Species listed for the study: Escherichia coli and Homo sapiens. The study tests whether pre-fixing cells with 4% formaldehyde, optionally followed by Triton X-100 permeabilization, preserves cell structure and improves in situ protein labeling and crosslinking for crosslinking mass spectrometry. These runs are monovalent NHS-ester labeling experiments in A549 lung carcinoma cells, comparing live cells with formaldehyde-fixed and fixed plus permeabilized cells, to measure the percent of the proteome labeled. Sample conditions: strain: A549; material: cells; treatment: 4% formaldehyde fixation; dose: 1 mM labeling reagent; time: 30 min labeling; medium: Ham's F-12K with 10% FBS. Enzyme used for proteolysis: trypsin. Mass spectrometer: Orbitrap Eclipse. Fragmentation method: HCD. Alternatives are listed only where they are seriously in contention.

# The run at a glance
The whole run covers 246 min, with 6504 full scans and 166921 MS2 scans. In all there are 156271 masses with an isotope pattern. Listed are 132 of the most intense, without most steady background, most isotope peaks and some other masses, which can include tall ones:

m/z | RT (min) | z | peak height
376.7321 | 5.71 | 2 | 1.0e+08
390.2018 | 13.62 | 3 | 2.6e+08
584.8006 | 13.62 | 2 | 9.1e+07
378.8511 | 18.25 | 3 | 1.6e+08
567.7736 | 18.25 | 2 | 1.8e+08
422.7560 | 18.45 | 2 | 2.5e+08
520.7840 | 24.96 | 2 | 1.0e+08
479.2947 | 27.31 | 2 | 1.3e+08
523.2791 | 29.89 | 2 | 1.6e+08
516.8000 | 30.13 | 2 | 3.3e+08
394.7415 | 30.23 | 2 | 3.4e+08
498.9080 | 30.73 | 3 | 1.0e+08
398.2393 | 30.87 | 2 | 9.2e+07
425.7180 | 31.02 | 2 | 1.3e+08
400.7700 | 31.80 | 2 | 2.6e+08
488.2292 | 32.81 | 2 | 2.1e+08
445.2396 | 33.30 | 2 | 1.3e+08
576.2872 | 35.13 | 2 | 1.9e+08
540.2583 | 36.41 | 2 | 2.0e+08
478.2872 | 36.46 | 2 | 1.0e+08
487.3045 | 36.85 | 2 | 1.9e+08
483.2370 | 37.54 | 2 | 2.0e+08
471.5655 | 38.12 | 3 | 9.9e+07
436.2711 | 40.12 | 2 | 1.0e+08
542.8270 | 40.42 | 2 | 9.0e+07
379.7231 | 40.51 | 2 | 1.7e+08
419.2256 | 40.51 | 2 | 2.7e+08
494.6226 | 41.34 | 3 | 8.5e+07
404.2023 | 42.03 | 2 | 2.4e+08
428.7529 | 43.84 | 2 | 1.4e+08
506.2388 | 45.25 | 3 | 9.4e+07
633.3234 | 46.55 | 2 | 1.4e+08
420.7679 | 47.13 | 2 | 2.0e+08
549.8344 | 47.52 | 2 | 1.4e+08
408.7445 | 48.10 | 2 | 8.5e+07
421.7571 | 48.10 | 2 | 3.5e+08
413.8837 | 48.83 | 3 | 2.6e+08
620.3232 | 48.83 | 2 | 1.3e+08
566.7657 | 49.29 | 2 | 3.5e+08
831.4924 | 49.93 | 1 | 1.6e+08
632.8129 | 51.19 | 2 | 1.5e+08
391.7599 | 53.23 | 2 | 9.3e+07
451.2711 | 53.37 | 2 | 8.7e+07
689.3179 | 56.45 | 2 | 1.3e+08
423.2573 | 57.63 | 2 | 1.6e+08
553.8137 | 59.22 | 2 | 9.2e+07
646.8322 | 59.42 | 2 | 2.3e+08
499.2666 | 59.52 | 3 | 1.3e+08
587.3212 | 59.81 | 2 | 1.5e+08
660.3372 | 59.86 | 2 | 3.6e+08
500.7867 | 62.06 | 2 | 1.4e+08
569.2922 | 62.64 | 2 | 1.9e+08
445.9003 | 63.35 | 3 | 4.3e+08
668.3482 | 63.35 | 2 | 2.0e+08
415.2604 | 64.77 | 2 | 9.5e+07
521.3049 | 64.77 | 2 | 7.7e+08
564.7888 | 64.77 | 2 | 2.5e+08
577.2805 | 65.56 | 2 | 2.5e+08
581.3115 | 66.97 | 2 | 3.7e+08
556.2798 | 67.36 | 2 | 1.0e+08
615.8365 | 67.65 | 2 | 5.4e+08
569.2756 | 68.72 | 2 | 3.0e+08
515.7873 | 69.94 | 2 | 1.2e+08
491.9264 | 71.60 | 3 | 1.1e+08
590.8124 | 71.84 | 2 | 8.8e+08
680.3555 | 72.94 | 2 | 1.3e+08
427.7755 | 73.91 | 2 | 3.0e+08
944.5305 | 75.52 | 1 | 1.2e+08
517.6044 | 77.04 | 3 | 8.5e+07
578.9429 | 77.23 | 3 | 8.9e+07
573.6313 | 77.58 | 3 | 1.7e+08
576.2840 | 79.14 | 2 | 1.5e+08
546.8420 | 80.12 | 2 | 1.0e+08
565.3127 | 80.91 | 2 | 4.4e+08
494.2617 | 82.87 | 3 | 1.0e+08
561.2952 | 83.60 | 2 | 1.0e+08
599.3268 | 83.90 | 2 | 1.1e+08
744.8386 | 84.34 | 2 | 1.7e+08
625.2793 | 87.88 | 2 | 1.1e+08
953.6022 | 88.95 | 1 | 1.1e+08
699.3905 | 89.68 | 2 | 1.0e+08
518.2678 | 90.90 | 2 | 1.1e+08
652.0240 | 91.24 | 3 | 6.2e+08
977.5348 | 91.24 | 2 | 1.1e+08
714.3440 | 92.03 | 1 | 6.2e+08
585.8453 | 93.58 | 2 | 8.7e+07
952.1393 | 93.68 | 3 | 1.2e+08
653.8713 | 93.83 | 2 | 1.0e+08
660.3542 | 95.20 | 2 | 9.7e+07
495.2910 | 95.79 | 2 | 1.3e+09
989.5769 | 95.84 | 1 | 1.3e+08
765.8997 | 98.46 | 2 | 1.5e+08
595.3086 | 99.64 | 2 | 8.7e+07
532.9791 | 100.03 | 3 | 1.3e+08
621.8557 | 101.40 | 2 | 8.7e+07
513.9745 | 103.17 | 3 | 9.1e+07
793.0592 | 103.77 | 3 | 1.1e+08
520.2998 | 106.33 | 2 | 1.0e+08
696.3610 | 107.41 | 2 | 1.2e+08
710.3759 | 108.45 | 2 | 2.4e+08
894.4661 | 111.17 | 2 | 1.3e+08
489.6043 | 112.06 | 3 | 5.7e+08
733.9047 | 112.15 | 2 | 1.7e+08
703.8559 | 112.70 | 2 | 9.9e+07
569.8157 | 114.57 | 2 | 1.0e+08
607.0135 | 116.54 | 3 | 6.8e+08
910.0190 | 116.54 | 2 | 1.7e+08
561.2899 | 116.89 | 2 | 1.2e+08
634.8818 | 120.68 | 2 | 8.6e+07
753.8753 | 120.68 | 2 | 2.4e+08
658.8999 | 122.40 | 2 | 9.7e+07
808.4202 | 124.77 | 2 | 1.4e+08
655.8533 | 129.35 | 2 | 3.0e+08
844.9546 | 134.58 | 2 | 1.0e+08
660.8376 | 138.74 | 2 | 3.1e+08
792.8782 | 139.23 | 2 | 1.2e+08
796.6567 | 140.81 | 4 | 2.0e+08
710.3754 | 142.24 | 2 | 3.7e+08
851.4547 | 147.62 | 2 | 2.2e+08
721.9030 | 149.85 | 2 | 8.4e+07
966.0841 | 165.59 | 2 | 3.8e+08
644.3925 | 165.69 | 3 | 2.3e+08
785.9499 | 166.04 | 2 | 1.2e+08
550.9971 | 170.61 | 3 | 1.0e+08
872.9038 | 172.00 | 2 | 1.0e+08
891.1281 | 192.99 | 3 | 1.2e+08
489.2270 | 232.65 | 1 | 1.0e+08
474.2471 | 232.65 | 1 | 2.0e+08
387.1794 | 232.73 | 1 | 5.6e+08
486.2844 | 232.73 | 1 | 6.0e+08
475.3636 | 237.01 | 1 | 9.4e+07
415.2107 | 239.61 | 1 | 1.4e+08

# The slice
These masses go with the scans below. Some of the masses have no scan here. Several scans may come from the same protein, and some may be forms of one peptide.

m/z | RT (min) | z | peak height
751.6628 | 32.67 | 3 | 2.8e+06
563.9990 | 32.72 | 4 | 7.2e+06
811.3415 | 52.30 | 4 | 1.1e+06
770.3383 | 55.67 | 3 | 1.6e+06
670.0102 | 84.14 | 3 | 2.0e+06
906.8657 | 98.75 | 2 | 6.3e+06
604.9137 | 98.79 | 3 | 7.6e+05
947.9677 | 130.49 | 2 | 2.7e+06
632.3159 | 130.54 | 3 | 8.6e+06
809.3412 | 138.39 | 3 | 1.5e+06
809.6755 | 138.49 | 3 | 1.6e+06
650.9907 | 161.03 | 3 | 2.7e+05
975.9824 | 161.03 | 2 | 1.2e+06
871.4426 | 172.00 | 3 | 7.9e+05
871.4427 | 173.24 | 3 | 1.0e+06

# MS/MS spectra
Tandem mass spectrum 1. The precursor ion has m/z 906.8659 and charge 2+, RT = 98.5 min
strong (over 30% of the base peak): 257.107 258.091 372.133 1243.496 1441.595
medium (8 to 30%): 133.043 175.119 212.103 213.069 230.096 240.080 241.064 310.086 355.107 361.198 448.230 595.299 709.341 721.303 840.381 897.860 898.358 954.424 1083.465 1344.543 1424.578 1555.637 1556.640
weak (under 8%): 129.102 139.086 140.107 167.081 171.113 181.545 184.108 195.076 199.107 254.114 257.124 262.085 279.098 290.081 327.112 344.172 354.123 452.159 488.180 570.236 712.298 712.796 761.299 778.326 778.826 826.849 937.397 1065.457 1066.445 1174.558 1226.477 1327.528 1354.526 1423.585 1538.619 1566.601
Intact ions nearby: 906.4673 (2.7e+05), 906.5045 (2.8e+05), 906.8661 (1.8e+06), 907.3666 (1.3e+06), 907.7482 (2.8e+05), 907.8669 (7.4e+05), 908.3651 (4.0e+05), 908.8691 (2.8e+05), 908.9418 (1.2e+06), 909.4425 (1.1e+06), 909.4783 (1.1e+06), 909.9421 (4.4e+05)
Peptide matches: {"C[+57.0215]PNPTC[+57.0215]ENMNFSWR": "confident"}
From: RNA-binding protein FUS (FUS, P35637)
Fragment matches: {"a1": 133.04, "int. PT-CO": 171.11, "y1": 175.12, "int. PN-CO": 184.11, "int. PT": 199.11, "int. PN": 212.10, "a2": 230.10, "b2-H2O": 240.08, "b2": 258.09, "int. TC[+57.0215]": 262.09, "int. C[+57.0215]E": 290.08, "y2-NH3": 344.17, "b3-H2O": 354.12, "b3-NH3": 355.11, "y2": 361.20, "b3": 372.13, "y3": 448.23, "b4-NH3": 452.16, "int. PTC[+57.0215]E": 488.18, "b5": 570.24, "y4": 595.30, "y5": 709.34, "y11-H2O²⁺": 712.30, "y11-H2O²⁺ 13C": 712.80, "y11²⁺": 721.30, "y12²⁺": 778.33, "y13²⁺": 826.85, "y6": 840.38, "p-H2O²⁺": 897.86, "p-NH3²⁺": 898.36, "y7-NH3": 937.40, "y7": 954.42, "y8-H2O": 1065.46, "y8-NH3": 1066.45, "y8": 1083.47, "y9-NH3": 1226.48, "y9": 1243.50, "y10-NH3": 1327.53, "y10": 1344.54, "y11-H2O": 1423.59, "y11-NH3": 1424.58, "y11": 1441.60, "y12-NH3": 1538.62, "y12": 1555.64, "y12 13C": 1556.64}

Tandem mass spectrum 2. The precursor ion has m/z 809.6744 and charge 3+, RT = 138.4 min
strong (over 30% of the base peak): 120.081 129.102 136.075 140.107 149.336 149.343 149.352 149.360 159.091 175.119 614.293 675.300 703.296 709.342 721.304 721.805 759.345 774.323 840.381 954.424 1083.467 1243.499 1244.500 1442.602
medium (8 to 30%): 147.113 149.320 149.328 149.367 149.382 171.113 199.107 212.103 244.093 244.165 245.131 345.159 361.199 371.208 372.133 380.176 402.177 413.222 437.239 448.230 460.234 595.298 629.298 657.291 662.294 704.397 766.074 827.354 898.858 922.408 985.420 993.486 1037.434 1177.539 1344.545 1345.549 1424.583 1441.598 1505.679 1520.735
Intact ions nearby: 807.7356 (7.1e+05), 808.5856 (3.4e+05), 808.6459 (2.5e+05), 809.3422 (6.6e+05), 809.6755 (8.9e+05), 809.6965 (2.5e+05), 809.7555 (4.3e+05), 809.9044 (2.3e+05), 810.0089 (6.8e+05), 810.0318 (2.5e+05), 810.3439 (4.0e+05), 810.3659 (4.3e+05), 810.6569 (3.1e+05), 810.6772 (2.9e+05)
Relative to scan 1, the neutral mass is about 614.28 Da heavier. The peaks in common include that scan's y3, y4, y5, y6, y7, y9, y11 and y11²⁺.
Peptide matches: {"AGDWK[+57.0215]C[+57.0215]PNPTC[+57.0215]ENMNFSWR": "likely"}
From: RNA-binding protein FUS (FUS, P35637), if the peptide is right
Fragment matches: {"immonium F": 120.08, "immonium W": 159.09, "y1": 175.12, "b3": 244.09, "y2": 361.20, "int. C[+57.0215]PN": 372.13, "y3": 448.23, "y4": 595.30, "y5": 709.34, "y11²⁺": 721.30, "y11²⁺ 13C": 721.81, "y6": 840.38, "y7": 954.42, "b9": 1083.47, "y9": 1243.50, "y9 13C": 1244.50, "b11": 1344.55, "b11 13C": 1345.55, "y11-NH3": 1424.58, "y11": 1441.60, "y11 13C": 1442.60}

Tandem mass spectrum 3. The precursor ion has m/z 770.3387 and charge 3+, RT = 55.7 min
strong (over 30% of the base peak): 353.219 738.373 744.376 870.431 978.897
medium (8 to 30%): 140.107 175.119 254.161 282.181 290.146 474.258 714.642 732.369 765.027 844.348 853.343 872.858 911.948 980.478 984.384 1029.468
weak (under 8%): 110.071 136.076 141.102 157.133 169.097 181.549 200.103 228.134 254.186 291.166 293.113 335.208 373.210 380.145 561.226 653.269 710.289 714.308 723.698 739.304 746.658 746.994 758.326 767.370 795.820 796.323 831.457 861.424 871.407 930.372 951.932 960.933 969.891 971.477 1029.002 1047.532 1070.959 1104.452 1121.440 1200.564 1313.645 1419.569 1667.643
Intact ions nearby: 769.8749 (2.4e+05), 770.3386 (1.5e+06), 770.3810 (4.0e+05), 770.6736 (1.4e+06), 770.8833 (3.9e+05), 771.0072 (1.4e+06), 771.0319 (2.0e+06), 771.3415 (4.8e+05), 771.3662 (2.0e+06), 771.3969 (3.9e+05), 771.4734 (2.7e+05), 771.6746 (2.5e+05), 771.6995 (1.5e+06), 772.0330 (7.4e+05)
Peptide matches: {"APK[+56.0262]PDGPGGGPGGSHMGGNYGDDR": "probable"}
From: RNA-binding protein FUS (FUS, P35637)
Fragment matches: {"immonium H": 110.07, "immonium Y": 136.08, "a2": 141.10, "b2": 169.10, "y1": 175.12, "y2": 290.15, "b3-H2O": 335.21, "b3": 353.22, "y10²⁺": 561.23, "y14²⁺": 710.29, "y22³⁺": 714.31, "y22³⁺ 13C": 714.64, "y6": 739.30, "y23³⁺": 746.66, "y23³⁺ 13C": 746.99, "y17²⁺": 795.82, "y7": 796.32, "y18²⁺": 844.35, "y8": 853.34, "y19²⁺": 872.86, "y20²⁺": 930.37, "y21-H2O²⁺": 969.89, "y21²⁺": 978.90, "y9": 984.38, "y22²⁺": 1070.96, "y10": 1121.44, "y14": 1419.57}

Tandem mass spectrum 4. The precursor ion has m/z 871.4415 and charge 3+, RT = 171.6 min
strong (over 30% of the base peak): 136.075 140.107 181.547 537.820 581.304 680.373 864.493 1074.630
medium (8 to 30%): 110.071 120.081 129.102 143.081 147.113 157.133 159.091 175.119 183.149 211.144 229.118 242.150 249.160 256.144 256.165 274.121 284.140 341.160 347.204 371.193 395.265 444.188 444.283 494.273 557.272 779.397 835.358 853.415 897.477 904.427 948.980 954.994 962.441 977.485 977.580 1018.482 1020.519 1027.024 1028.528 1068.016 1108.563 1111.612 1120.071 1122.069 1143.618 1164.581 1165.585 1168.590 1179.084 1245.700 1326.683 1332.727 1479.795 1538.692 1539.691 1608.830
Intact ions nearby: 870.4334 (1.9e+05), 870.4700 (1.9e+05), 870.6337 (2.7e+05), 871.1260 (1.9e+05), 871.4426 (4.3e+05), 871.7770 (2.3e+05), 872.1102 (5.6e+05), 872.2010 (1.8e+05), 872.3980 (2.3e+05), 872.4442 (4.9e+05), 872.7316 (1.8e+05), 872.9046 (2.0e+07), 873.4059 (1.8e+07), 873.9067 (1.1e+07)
Peptide matches: {"AAIDWFDGKEFSGNPIK[+56.0262]VSFATR": "probable"}
From: RNA-binding protein FUS (FUS, P35637)
Fragment matches: {"immonium F": 120.08, "b2": 143.08, "immonium W": 159.09, "y1": 175.12, "int. PI-CO": 183.15, "int. PI": 211.14, "int. ID": 229.12, "b3": 256.17, "y3": 347.20, "b4": 371.19, "int. PIK[+56.0262]": 395.27, "y4": 494.27, "y9²⁺": 537.82, "b5": 557.27, "y5": 581.30, "y6": 680.37, "y7": 864.49, "y16²⁺": 897.48, "y17²⁺": 954.99, "y8": 977.58, "y18²⁺": 1028.53, "y9": 1074.63, "y20²⁺": 1179.08, "y11": 1245.70, "y12": 1332.73, "y13": 1479.80, "b14": 1538.69, "b14 13C": 1539.69, "y14": 1608.83}

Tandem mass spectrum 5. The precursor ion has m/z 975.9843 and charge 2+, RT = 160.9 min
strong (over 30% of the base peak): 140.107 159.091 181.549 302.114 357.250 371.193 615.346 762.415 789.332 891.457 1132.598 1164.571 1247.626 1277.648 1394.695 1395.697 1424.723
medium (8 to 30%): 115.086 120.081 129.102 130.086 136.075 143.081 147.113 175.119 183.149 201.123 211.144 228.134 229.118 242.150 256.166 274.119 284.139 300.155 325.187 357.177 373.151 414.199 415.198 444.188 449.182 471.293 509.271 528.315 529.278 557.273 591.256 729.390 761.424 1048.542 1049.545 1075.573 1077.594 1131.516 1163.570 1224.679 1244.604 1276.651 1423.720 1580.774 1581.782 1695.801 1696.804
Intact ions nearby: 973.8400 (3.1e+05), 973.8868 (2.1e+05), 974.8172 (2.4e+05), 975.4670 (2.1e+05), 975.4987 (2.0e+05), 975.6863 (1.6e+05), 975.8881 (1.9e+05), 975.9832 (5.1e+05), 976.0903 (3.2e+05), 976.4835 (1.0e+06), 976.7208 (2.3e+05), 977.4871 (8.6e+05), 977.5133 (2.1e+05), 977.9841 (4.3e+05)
Relative to scan 4, the neutral mass is about 661.35 Da lighter. Shared peaks include scan 4's b2, b3, b4 and b5.
Peptide matches: {"AAIDWFDGK[+56.0262]EFSGNPIK": "probable"}
From: RNA-binding protein FUS (FUS, P35637)
Fragment matches: {"a2": 115.09, "immonium F": 120.08, "y1-H2O": 129.10, "y1-NH3": 130.09, "b2": 143.08, "y1": 147.11, "immonium W": 159.09, "int. PI-CO": 183.15, "int. ID-CO": 201.12, "int. PI": 211.14, "int. ID": 229.12, "int. GK[+56.0262]": 242.15, "b3": 256.17, "int. DW-CO": 274.12, "int. AID": 300.16, "int. DW": 302.11, "int. NPI": 325.19, "int. DGK[+56.0262]": 357.18, "y3": 357.25, "b4": 371.19, "int. IDW": 415.20, "int. DWF": 449.18, "y4": 471.29, "y5": 528.32, "a5": 529.28, "b5": 557.27, "y6": 615.35, "y7": 762.42, "y8": 891.46, "y9": 1075.57, "y10": 1132.60, "y11": 1247.63, "y12": 1394.70, "y12 13C": 1395.70, "y13": 1580.77, "y13 13C": 1581.78, "y14": 1695.80, "y14 13C": 1696.80}

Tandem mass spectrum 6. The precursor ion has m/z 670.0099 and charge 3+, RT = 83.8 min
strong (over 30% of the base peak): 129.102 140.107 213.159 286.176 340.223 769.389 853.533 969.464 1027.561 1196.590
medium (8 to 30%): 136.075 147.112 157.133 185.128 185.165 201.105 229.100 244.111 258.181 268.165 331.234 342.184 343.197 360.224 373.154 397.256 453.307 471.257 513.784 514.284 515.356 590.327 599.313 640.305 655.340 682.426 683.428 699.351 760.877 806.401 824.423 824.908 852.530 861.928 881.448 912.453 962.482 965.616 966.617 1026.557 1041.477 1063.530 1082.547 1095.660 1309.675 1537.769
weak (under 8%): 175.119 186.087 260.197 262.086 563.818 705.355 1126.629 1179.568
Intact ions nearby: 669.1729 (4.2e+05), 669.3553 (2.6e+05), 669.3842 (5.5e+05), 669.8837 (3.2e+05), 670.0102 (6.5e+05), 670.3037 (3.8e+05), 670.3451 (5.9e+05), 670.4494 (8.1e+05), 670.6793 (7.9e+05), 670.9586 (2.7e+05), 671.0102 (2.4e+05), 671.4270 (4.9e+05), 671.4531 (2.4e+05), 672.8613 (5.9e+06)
Peptide matches: {"K[+56.0262]TGQPMINLYTDRETGK": "likely", "[+56.0262]-KTGQPMINLYTDRETGK": "unlikely"}
Same sequence; the site is what is uncertain.
From: RNA-binding protein FUS (FUS, P35637)
Fragment matches, taking the likeliest candidate: {"y1-H2O": 129.10, "immonium Y": 136.08, "y1": 147.11, "a1": 157.13, "int. GQ": 186.09, "int. PM-CO": 201.11, "int. PM": 229.10, "a2": 258.18, "b2-H2O": 268.17, "b2": 286.18, "int. PMI": 342.18, "b3": 343.20, "b4": 471.26, "y5": 590.33, "y11²⁺": 655.34, "b6": 699.35, "y6": 705.36, "y13-NH3²⁺": 760.88, "y13²⁺": 769.39, "y7": 806.40, "y14-NH3²⁺": 824.91, "y15²⁺": 861.93, "y16²⁺": 912.45, "y8": 969.46, "y9": 1082.55, "y10-NH3": 1179.57, "y10": 1196.59, "y11": 1309.68, "y13": 1537.77}

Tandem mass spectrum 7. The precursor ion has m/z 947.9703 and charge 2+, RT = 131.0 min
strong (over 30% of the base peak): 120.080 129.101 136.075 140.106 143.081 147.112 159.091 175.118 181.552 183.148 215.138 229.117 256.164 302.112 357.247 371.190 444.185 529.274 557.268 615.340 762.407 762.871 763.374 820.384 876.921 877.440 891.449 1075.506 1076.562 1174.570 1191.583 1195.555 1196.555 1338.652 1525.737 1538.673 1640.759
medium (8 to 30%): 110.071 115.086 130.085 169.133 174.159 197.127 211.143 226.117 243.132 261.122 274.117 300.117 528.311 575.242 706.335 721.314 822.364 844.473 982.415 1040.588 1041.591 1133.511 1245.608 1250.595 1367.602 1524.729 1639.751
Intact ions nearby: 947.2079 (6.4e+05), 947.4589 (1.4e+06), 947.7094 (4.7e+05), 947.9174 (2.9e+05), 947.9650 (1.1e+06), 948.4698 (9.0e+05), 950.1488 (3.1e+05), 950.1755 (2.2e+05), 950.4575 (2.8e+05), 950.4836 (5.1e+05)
Against scan 5, this peptide measures about 56.03 Da lighter. The peaks in common include that scan's b4, b5, y1, y3, y5, y6, y7 and y8. Shifted by that mass: scan 5's y10 to 1076.56, y11 to 1191.58, y12 to 1338.65, y13 to 1524.73, y14 to 1639.75.
Peptide matches: {"AAIDWFDGKEFSGNPIK": "confident"}
From: RNA-binding protein FUS (FUS, P35637)
Fragment matches: {"a2": 115.09, "immonium F": 120.08, "y1-H2O": 129.10, "y1-NH3": 130.09, "b2": 143.08, "y1": 147.11, "immonium W": 159.09, "int. PI-CO": 183.15, "int. PI": 211.14, "int. ID": 229.12, "b3": 256.16, "int. DW-CO": 274.12, "int. DW": 302.11, "y3": 357.25, "b4": 371.19, "y5": 528.31, "a5": 529.27, "b5": 557.27, "y6": 615.34, "y7": 762.41, "y13²⁺": 762.87, "y13²⁺ 13C": 763.37, "y14²⁺": 820.38, "y15²⁺": 876.92, "y8": 891.45, "y10": 1076.56, "b10": 1133.51, "y11-NH3": 1174.57, "y11": 1191.58, "y12": 1338.65, "b12": 1367.60, "y13": 1524.73, "y13 13C": 1525.74, "b14": 1538.67, "y14": 1639.75, "y14 13C": 1640.76}

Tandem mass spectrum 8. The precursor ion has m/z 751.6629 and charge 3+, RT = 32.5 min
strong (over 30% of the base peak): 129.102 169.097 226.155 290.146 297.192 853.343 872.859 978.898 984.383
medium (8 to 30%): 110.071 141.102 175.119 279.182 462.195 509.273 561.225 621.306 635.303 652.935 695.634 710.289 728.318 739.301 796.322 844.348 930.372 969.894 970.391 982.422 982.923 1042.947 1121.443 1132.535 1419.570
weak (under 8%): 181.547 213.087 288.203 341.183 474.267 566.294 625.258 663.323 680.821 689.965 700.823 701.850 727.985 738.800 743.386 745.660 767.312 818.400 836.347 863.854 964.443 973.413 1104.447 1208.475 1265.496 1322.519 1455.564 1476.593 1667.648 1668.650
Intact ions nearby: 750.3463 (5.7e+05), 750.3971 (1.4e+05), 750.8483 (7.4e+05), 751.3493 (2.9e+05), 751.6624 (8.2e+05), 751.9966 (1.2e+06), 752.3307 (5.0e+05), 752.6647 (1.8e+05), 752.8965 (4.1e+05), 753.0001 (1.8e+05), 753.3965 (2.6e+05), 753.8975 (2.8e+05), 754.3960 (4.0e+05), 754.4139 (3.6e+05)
Relative to scan 3, the neutral mass is about 56.03 Da lighter. Recurring here: scan 3's y10, y10²⁺, y14, y14²⁺, y18²⁺, y19²⁺, y20²⁺ and y21²⁺. Moved by the same mass, divided by the ion's charge: scan 3's b3 to 297.19, y22²⁺ to 1042.95, y22³⁺ to 695.63, y23³⁺ to 727.99.
Peptide matches: {"APKPDGPGGGPGGSHMGGNYGDDR": "confident"}
From: RNA-binding protein FUS (FUS, P35637)
Fragment matches: {"immonium H": 110.07, "a2": 141.10, "b2": 169.10, "y1": 175.12, "int. PD": 213.09, "int. PK": 226.16, "b3-H2O": 279.18, "y2": 290.15, "b3": 297.19, "int. KPD": 341.18, "y4": 462.20, "b5": 509.27, "y10²⁺": 561.23, "b6": 566.29, "y5": 625.26, "b15²⁺": 635.30, "y21³⁺": 652.94, "y22³⁺": 695.63, "b16²⁺": 700.82, "y14²⁺": 710.29, "y23³⁺": 727.99, "y23³⁺ 13C": 728.32, "y15²⁺": 738.80, "y6": 739.30, "p-H2O³⁺": 745.66, "y16²⁺": 767.31, "y7": 796.32, "y18²⁺": 844.35, "y8": 853.34, "y19-H2O²⁺": 863.85, "y19²⁺": 872.86, "y20²⁺": 930.37, "y21-H2O²⁺": 969.89, "y21-NH3²⁺": 970.39, "b22-H2O²⁺": 973.41, "y21²⁺": 978.90, "b22²⁺": 982.42, "b22²⁺ 13C": 982.92, "y9": 984.38, "y22²⁺": 1042.95, "y10": 1121.44, "b14": 1132.54, "y11": 1208.48, "y12": 1265.50, "y13": 1322.52, "y14": 1419.57, "y15": 1476.59}

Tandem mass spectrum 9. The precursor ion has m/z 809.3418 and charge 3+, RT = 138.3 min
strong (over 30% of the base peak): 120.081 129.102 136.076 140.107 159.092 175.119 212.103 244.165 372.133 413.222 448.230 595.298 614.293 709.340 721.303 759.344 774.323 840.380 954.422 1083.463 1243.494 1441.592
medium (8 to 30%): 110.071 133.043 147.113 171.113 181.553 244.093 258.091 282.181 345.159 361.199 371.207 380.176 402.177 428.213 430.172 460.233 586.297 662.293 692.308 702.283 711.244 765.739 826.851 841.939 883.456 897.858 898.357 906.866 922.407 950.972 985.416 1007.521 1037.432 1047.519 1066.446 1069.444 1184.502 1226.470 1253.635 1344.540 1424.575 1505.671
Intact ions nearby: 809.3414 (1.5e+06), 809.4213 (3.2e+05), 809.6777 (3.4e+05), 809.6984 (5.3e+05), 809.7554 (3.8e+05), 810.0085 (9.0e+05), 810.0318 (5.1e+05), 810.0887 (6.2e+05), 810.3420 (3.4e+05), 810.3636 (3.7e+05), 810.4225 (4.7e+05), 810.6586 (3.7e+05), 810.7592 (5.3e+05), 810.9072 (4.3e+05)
Against scan 1, this peptide measures about 613.29 Da heavier. Recurring here: scan 1's y6, y7, y8, y9, y10, y11, y11²⁺ and y13²⁺. Moved by the same mass: that scan's b3 to 985.42 (b8 here).
Peptide matches: {"AGDWK[+56.0262]C[+57.0215]PNPTC[+57.0215]ENMNFSWR": "probable"}
From: RNA-binding protein FUS (FUS, P35637)
Fragment matches: {"immonium F": 120.08, "immonium C(cam)": 133.04, "immonium W": 159.09, "y1": 175.12, "int. PN": 212.10, "b3": 244.09, "int. C[+57.0215]P": 258.09, "int. K[+56.0262]C[+57.0215]": 345.16, "y2": 361.20, "int. WK[+56.0262]": 371.21, "int. C[+57.0215]PN": 372.13, "a4": 402.18, "b4": 430.17, "y3": 448.23, "a5": 586.30, "y4": 595.30, "b5": 614.29, "y5-NH3": 692.31, "y5": 709.34, "y11²⁺": 721.30, "b6": 774.32, "y13²⁺": 826.85, "y6": 840.38, "y14-H2O²⁺": 897.86, "y14-NH3²⁺": 898.36, "y14²⁺": 906.87, "y7": 954.42, "b8": 985.42, "y8-NH3": 1066.45, "y8": 1083.46, "y9-NH3": 1226.47, "y9": 1243.49, "y10": 1344.54, "y11-NH3": 1424.58, "y11": 1441.59}

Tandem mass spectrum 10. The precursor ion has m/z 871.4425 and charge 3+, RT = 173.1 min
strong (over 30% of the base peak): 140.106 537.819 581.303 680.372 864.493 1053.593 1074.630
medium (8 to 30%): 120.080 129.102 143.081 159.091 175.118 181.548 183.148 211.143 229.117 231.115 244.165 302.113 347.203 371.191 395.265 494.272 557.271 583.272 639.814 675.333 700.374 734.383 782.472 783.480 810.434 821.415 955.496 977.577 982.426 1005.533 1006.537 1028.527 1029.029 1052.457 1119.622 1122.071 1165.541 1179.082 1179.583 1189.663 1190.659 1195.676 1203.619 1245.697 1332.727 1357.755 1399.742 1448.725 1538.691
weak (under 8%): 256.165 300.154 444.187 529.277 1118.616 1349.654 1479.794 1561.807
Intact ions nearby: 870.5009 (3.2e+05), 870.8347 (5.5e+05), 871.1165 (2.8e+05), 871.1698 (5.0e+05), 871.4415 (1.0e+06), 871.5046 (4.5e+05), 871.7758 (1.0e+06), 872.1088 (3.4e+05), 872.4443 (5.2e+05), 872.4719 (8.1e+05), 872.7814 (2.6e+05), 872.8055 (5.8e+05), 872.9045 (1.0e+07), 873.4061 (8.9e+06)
The same precursor as scan 4. Recurring here: scan 4's y8, y9, y9²⁺, y11, y12, y13, y18²⁺ and y20²⁺.
Peptide matches: {"AAIDWFDGKEFSGNPIK[+56.0262]VSFATR": "probable"}
From: RNA-binding protein FUS (FUS, P35637)
Fragment matches: {"immonium F": 120.08, "b2": 143.08, "immonium W": 159.09, "y1": 175.12, "int. PI-CO": 183.15, "int. PI": 211.14, "int. ID": 229.12, "b3": 256.17, "int. AID": 300.15, "int. DW": 302.11, "y3": 347.20, "b4": 371.19, "int. PIK[+56.0262]": 395.27, "y4": 494.27, "a5": 529.28, "y9²⁺": 537.82, "b5": 557.27, "y5": 581.30, "y6": 680.37, "y7": 864.49, "y8": 977.58, "y18²⁺": 1028.53, "y18²⁺ 13C": 1029.03, "y9": 1074.63, "y20²⁺": 1179.08, "y20²⁺ 13C": 1179.58, "y11": 1245.70, "y12": 1332.73, "y13": 1479.79, "b14": 1538.69}

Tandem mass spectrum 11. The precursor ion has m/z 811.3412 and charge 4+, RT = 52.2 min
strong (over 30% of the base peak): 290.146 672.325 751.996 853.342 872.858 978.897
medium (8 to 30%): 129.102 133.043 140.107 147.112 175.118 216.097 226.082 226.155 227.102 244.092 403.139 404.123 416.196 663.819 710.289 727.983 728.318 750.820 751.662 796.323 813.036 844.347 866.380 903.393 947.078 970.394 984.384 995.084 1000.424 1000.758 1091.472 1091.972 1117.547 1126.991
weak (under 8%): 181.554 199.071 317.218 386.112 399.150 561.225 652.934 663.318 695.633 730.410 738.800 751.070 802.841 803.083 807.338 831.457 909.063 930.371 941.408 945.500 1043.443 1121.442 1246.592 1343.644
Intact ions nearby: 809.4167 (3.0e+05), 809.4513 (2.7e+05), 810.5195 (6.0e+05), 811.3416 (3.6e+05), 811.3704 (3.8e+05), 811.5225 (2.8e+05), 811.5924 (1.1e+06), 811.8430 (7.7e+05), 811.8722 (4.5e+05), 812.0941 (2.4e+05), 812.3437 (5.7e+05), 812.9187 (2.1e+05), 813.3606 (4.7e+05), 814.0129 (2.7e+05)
Relative to scan 3, this peptide measures about 933.34 Da heavier. Recurring here: scan 3's y9, y10, y10²⁺, y14²⁺, y18²⁺, y19²⁺, y20²⁺ and y21²⁺.
Peptide matches: {"NEC[+57.0215]NQC[+57.0215]K[+56.0262]APKPDGPGGGPGGSHMGGNYGDDR": "probable"}
From: RNA-binding protein FUS (FUS, P35637)
Fragment matches: {"immonium C(cam)": 133.04, "y1": 175.12, "a2": 216.10, "b2-H2O": 226.08, "int. PK": 226.16, "b2": 244.09, "y2": 290.15, "b3-H2O": 386.11, "int. C[+57.0215]NQ": 403.14, "b3": 404.12, "int. C[+57.0215]K[+56.0262]A": 416.20, "y10²⁺": 561.23, "y21³⁺": 652.93, "y22³⁺": 695.63, "y14²⁺": 710.29, "y23³⁺": 727.98, "y23³⁺ 13C": 728.32, "y15²⁺": 738.80, "y24³⁺": 751.66, "y24³⁺ 13C": 752.00, "y7": 796.32, "y25³⁺": 813.04, "y18²⁺": 844.35, "y8": 853.34, "y26³⁺": 866.38, "y19²⁺": 872.86, "b17-H2O²⁺": 903.39, "y27³⁺": 909.06, "y20²⁺": 930.37, "y28³⁺": 947.08, "y21²⁺": 978.90, "y9": 984.38, "y29³⁺": 1000.42, "y29³⁺ 13C": 1000.76, "y30³⁺": 1043.44, "y23²⁺": 1091.47, "y23²⁺ 13C": 1091.97, "y10": 1121.44, "y24²⁺": 1126.99}

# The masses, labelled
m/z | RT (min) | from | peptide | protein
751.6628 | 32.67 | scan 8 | APKPDGPGGGPGGSHMGGNYGDDR | FUS
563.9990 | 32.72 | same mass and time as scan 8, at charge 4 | APKPDGPGGGPGGSHMGGNYGDDR | FUS
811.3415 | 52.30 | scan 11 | NEC[+57.0215]NQC[+57.0215]K[+56.0262]APKPDGPGGGPGGSHMGGNYGDDR | FUS
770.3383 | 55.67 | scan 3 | APK[+56.0262]PDGPGGGPGGSHMGGNYGDDR | FUS
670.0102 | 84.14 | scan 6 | K[+56.0262]TGQPMINLYTDRETGK (site uncertain) | FUS
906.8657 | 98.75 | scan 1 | C[+57.0215]PNPTC[+57.0215]ENMNFSWR | FUS
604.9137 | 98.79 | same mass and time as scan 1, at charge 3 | C[+57.0215]PNPTC[+57.0215]ENMNFSWR | FUS
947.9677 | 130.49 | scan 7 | AAIDWFDGKEFSGNPIK | FUS
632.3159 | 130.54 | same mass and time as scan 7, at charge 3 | AAIDWFDGKEFSGNPIK | FUS
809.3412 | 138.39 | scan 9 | AGDWK[+56.0262]C[+57.0215]PNPTC[+57.0215]ENMNFSWR | FUS
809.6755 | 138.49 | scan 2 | AGDWK[+57.0215]C[+57.0215]PNPTC[+57.0215]ENMNFSWR (uncertain) | FUS, if the peptide is right
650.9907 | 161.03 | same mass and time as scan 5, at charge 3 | AAIDWFDGK[+56.0262]EFSGNPIK | FUS
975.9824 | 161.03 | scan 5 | AAIDWFDGK[+56.0262]EFSGNPIK | FUS
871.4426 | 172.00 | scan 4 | AAIDWFDGKEFSGNPIK[+56.0262]VSFATR | FUS
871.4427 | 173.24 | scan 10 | AAIDWFDGKEFSGNPIK[+56.0262]VSFATR | FUS

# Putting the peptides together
- Scans 1, 3, 4, 5, 6, 7, 8, 9, 10 and 11: 7 peptides of RNA-binding protein FUS (FUS, P35637). These scans cover residues 316-332, 349-371 and 423-472 of its 526 residues. Scan 2 may belong here too.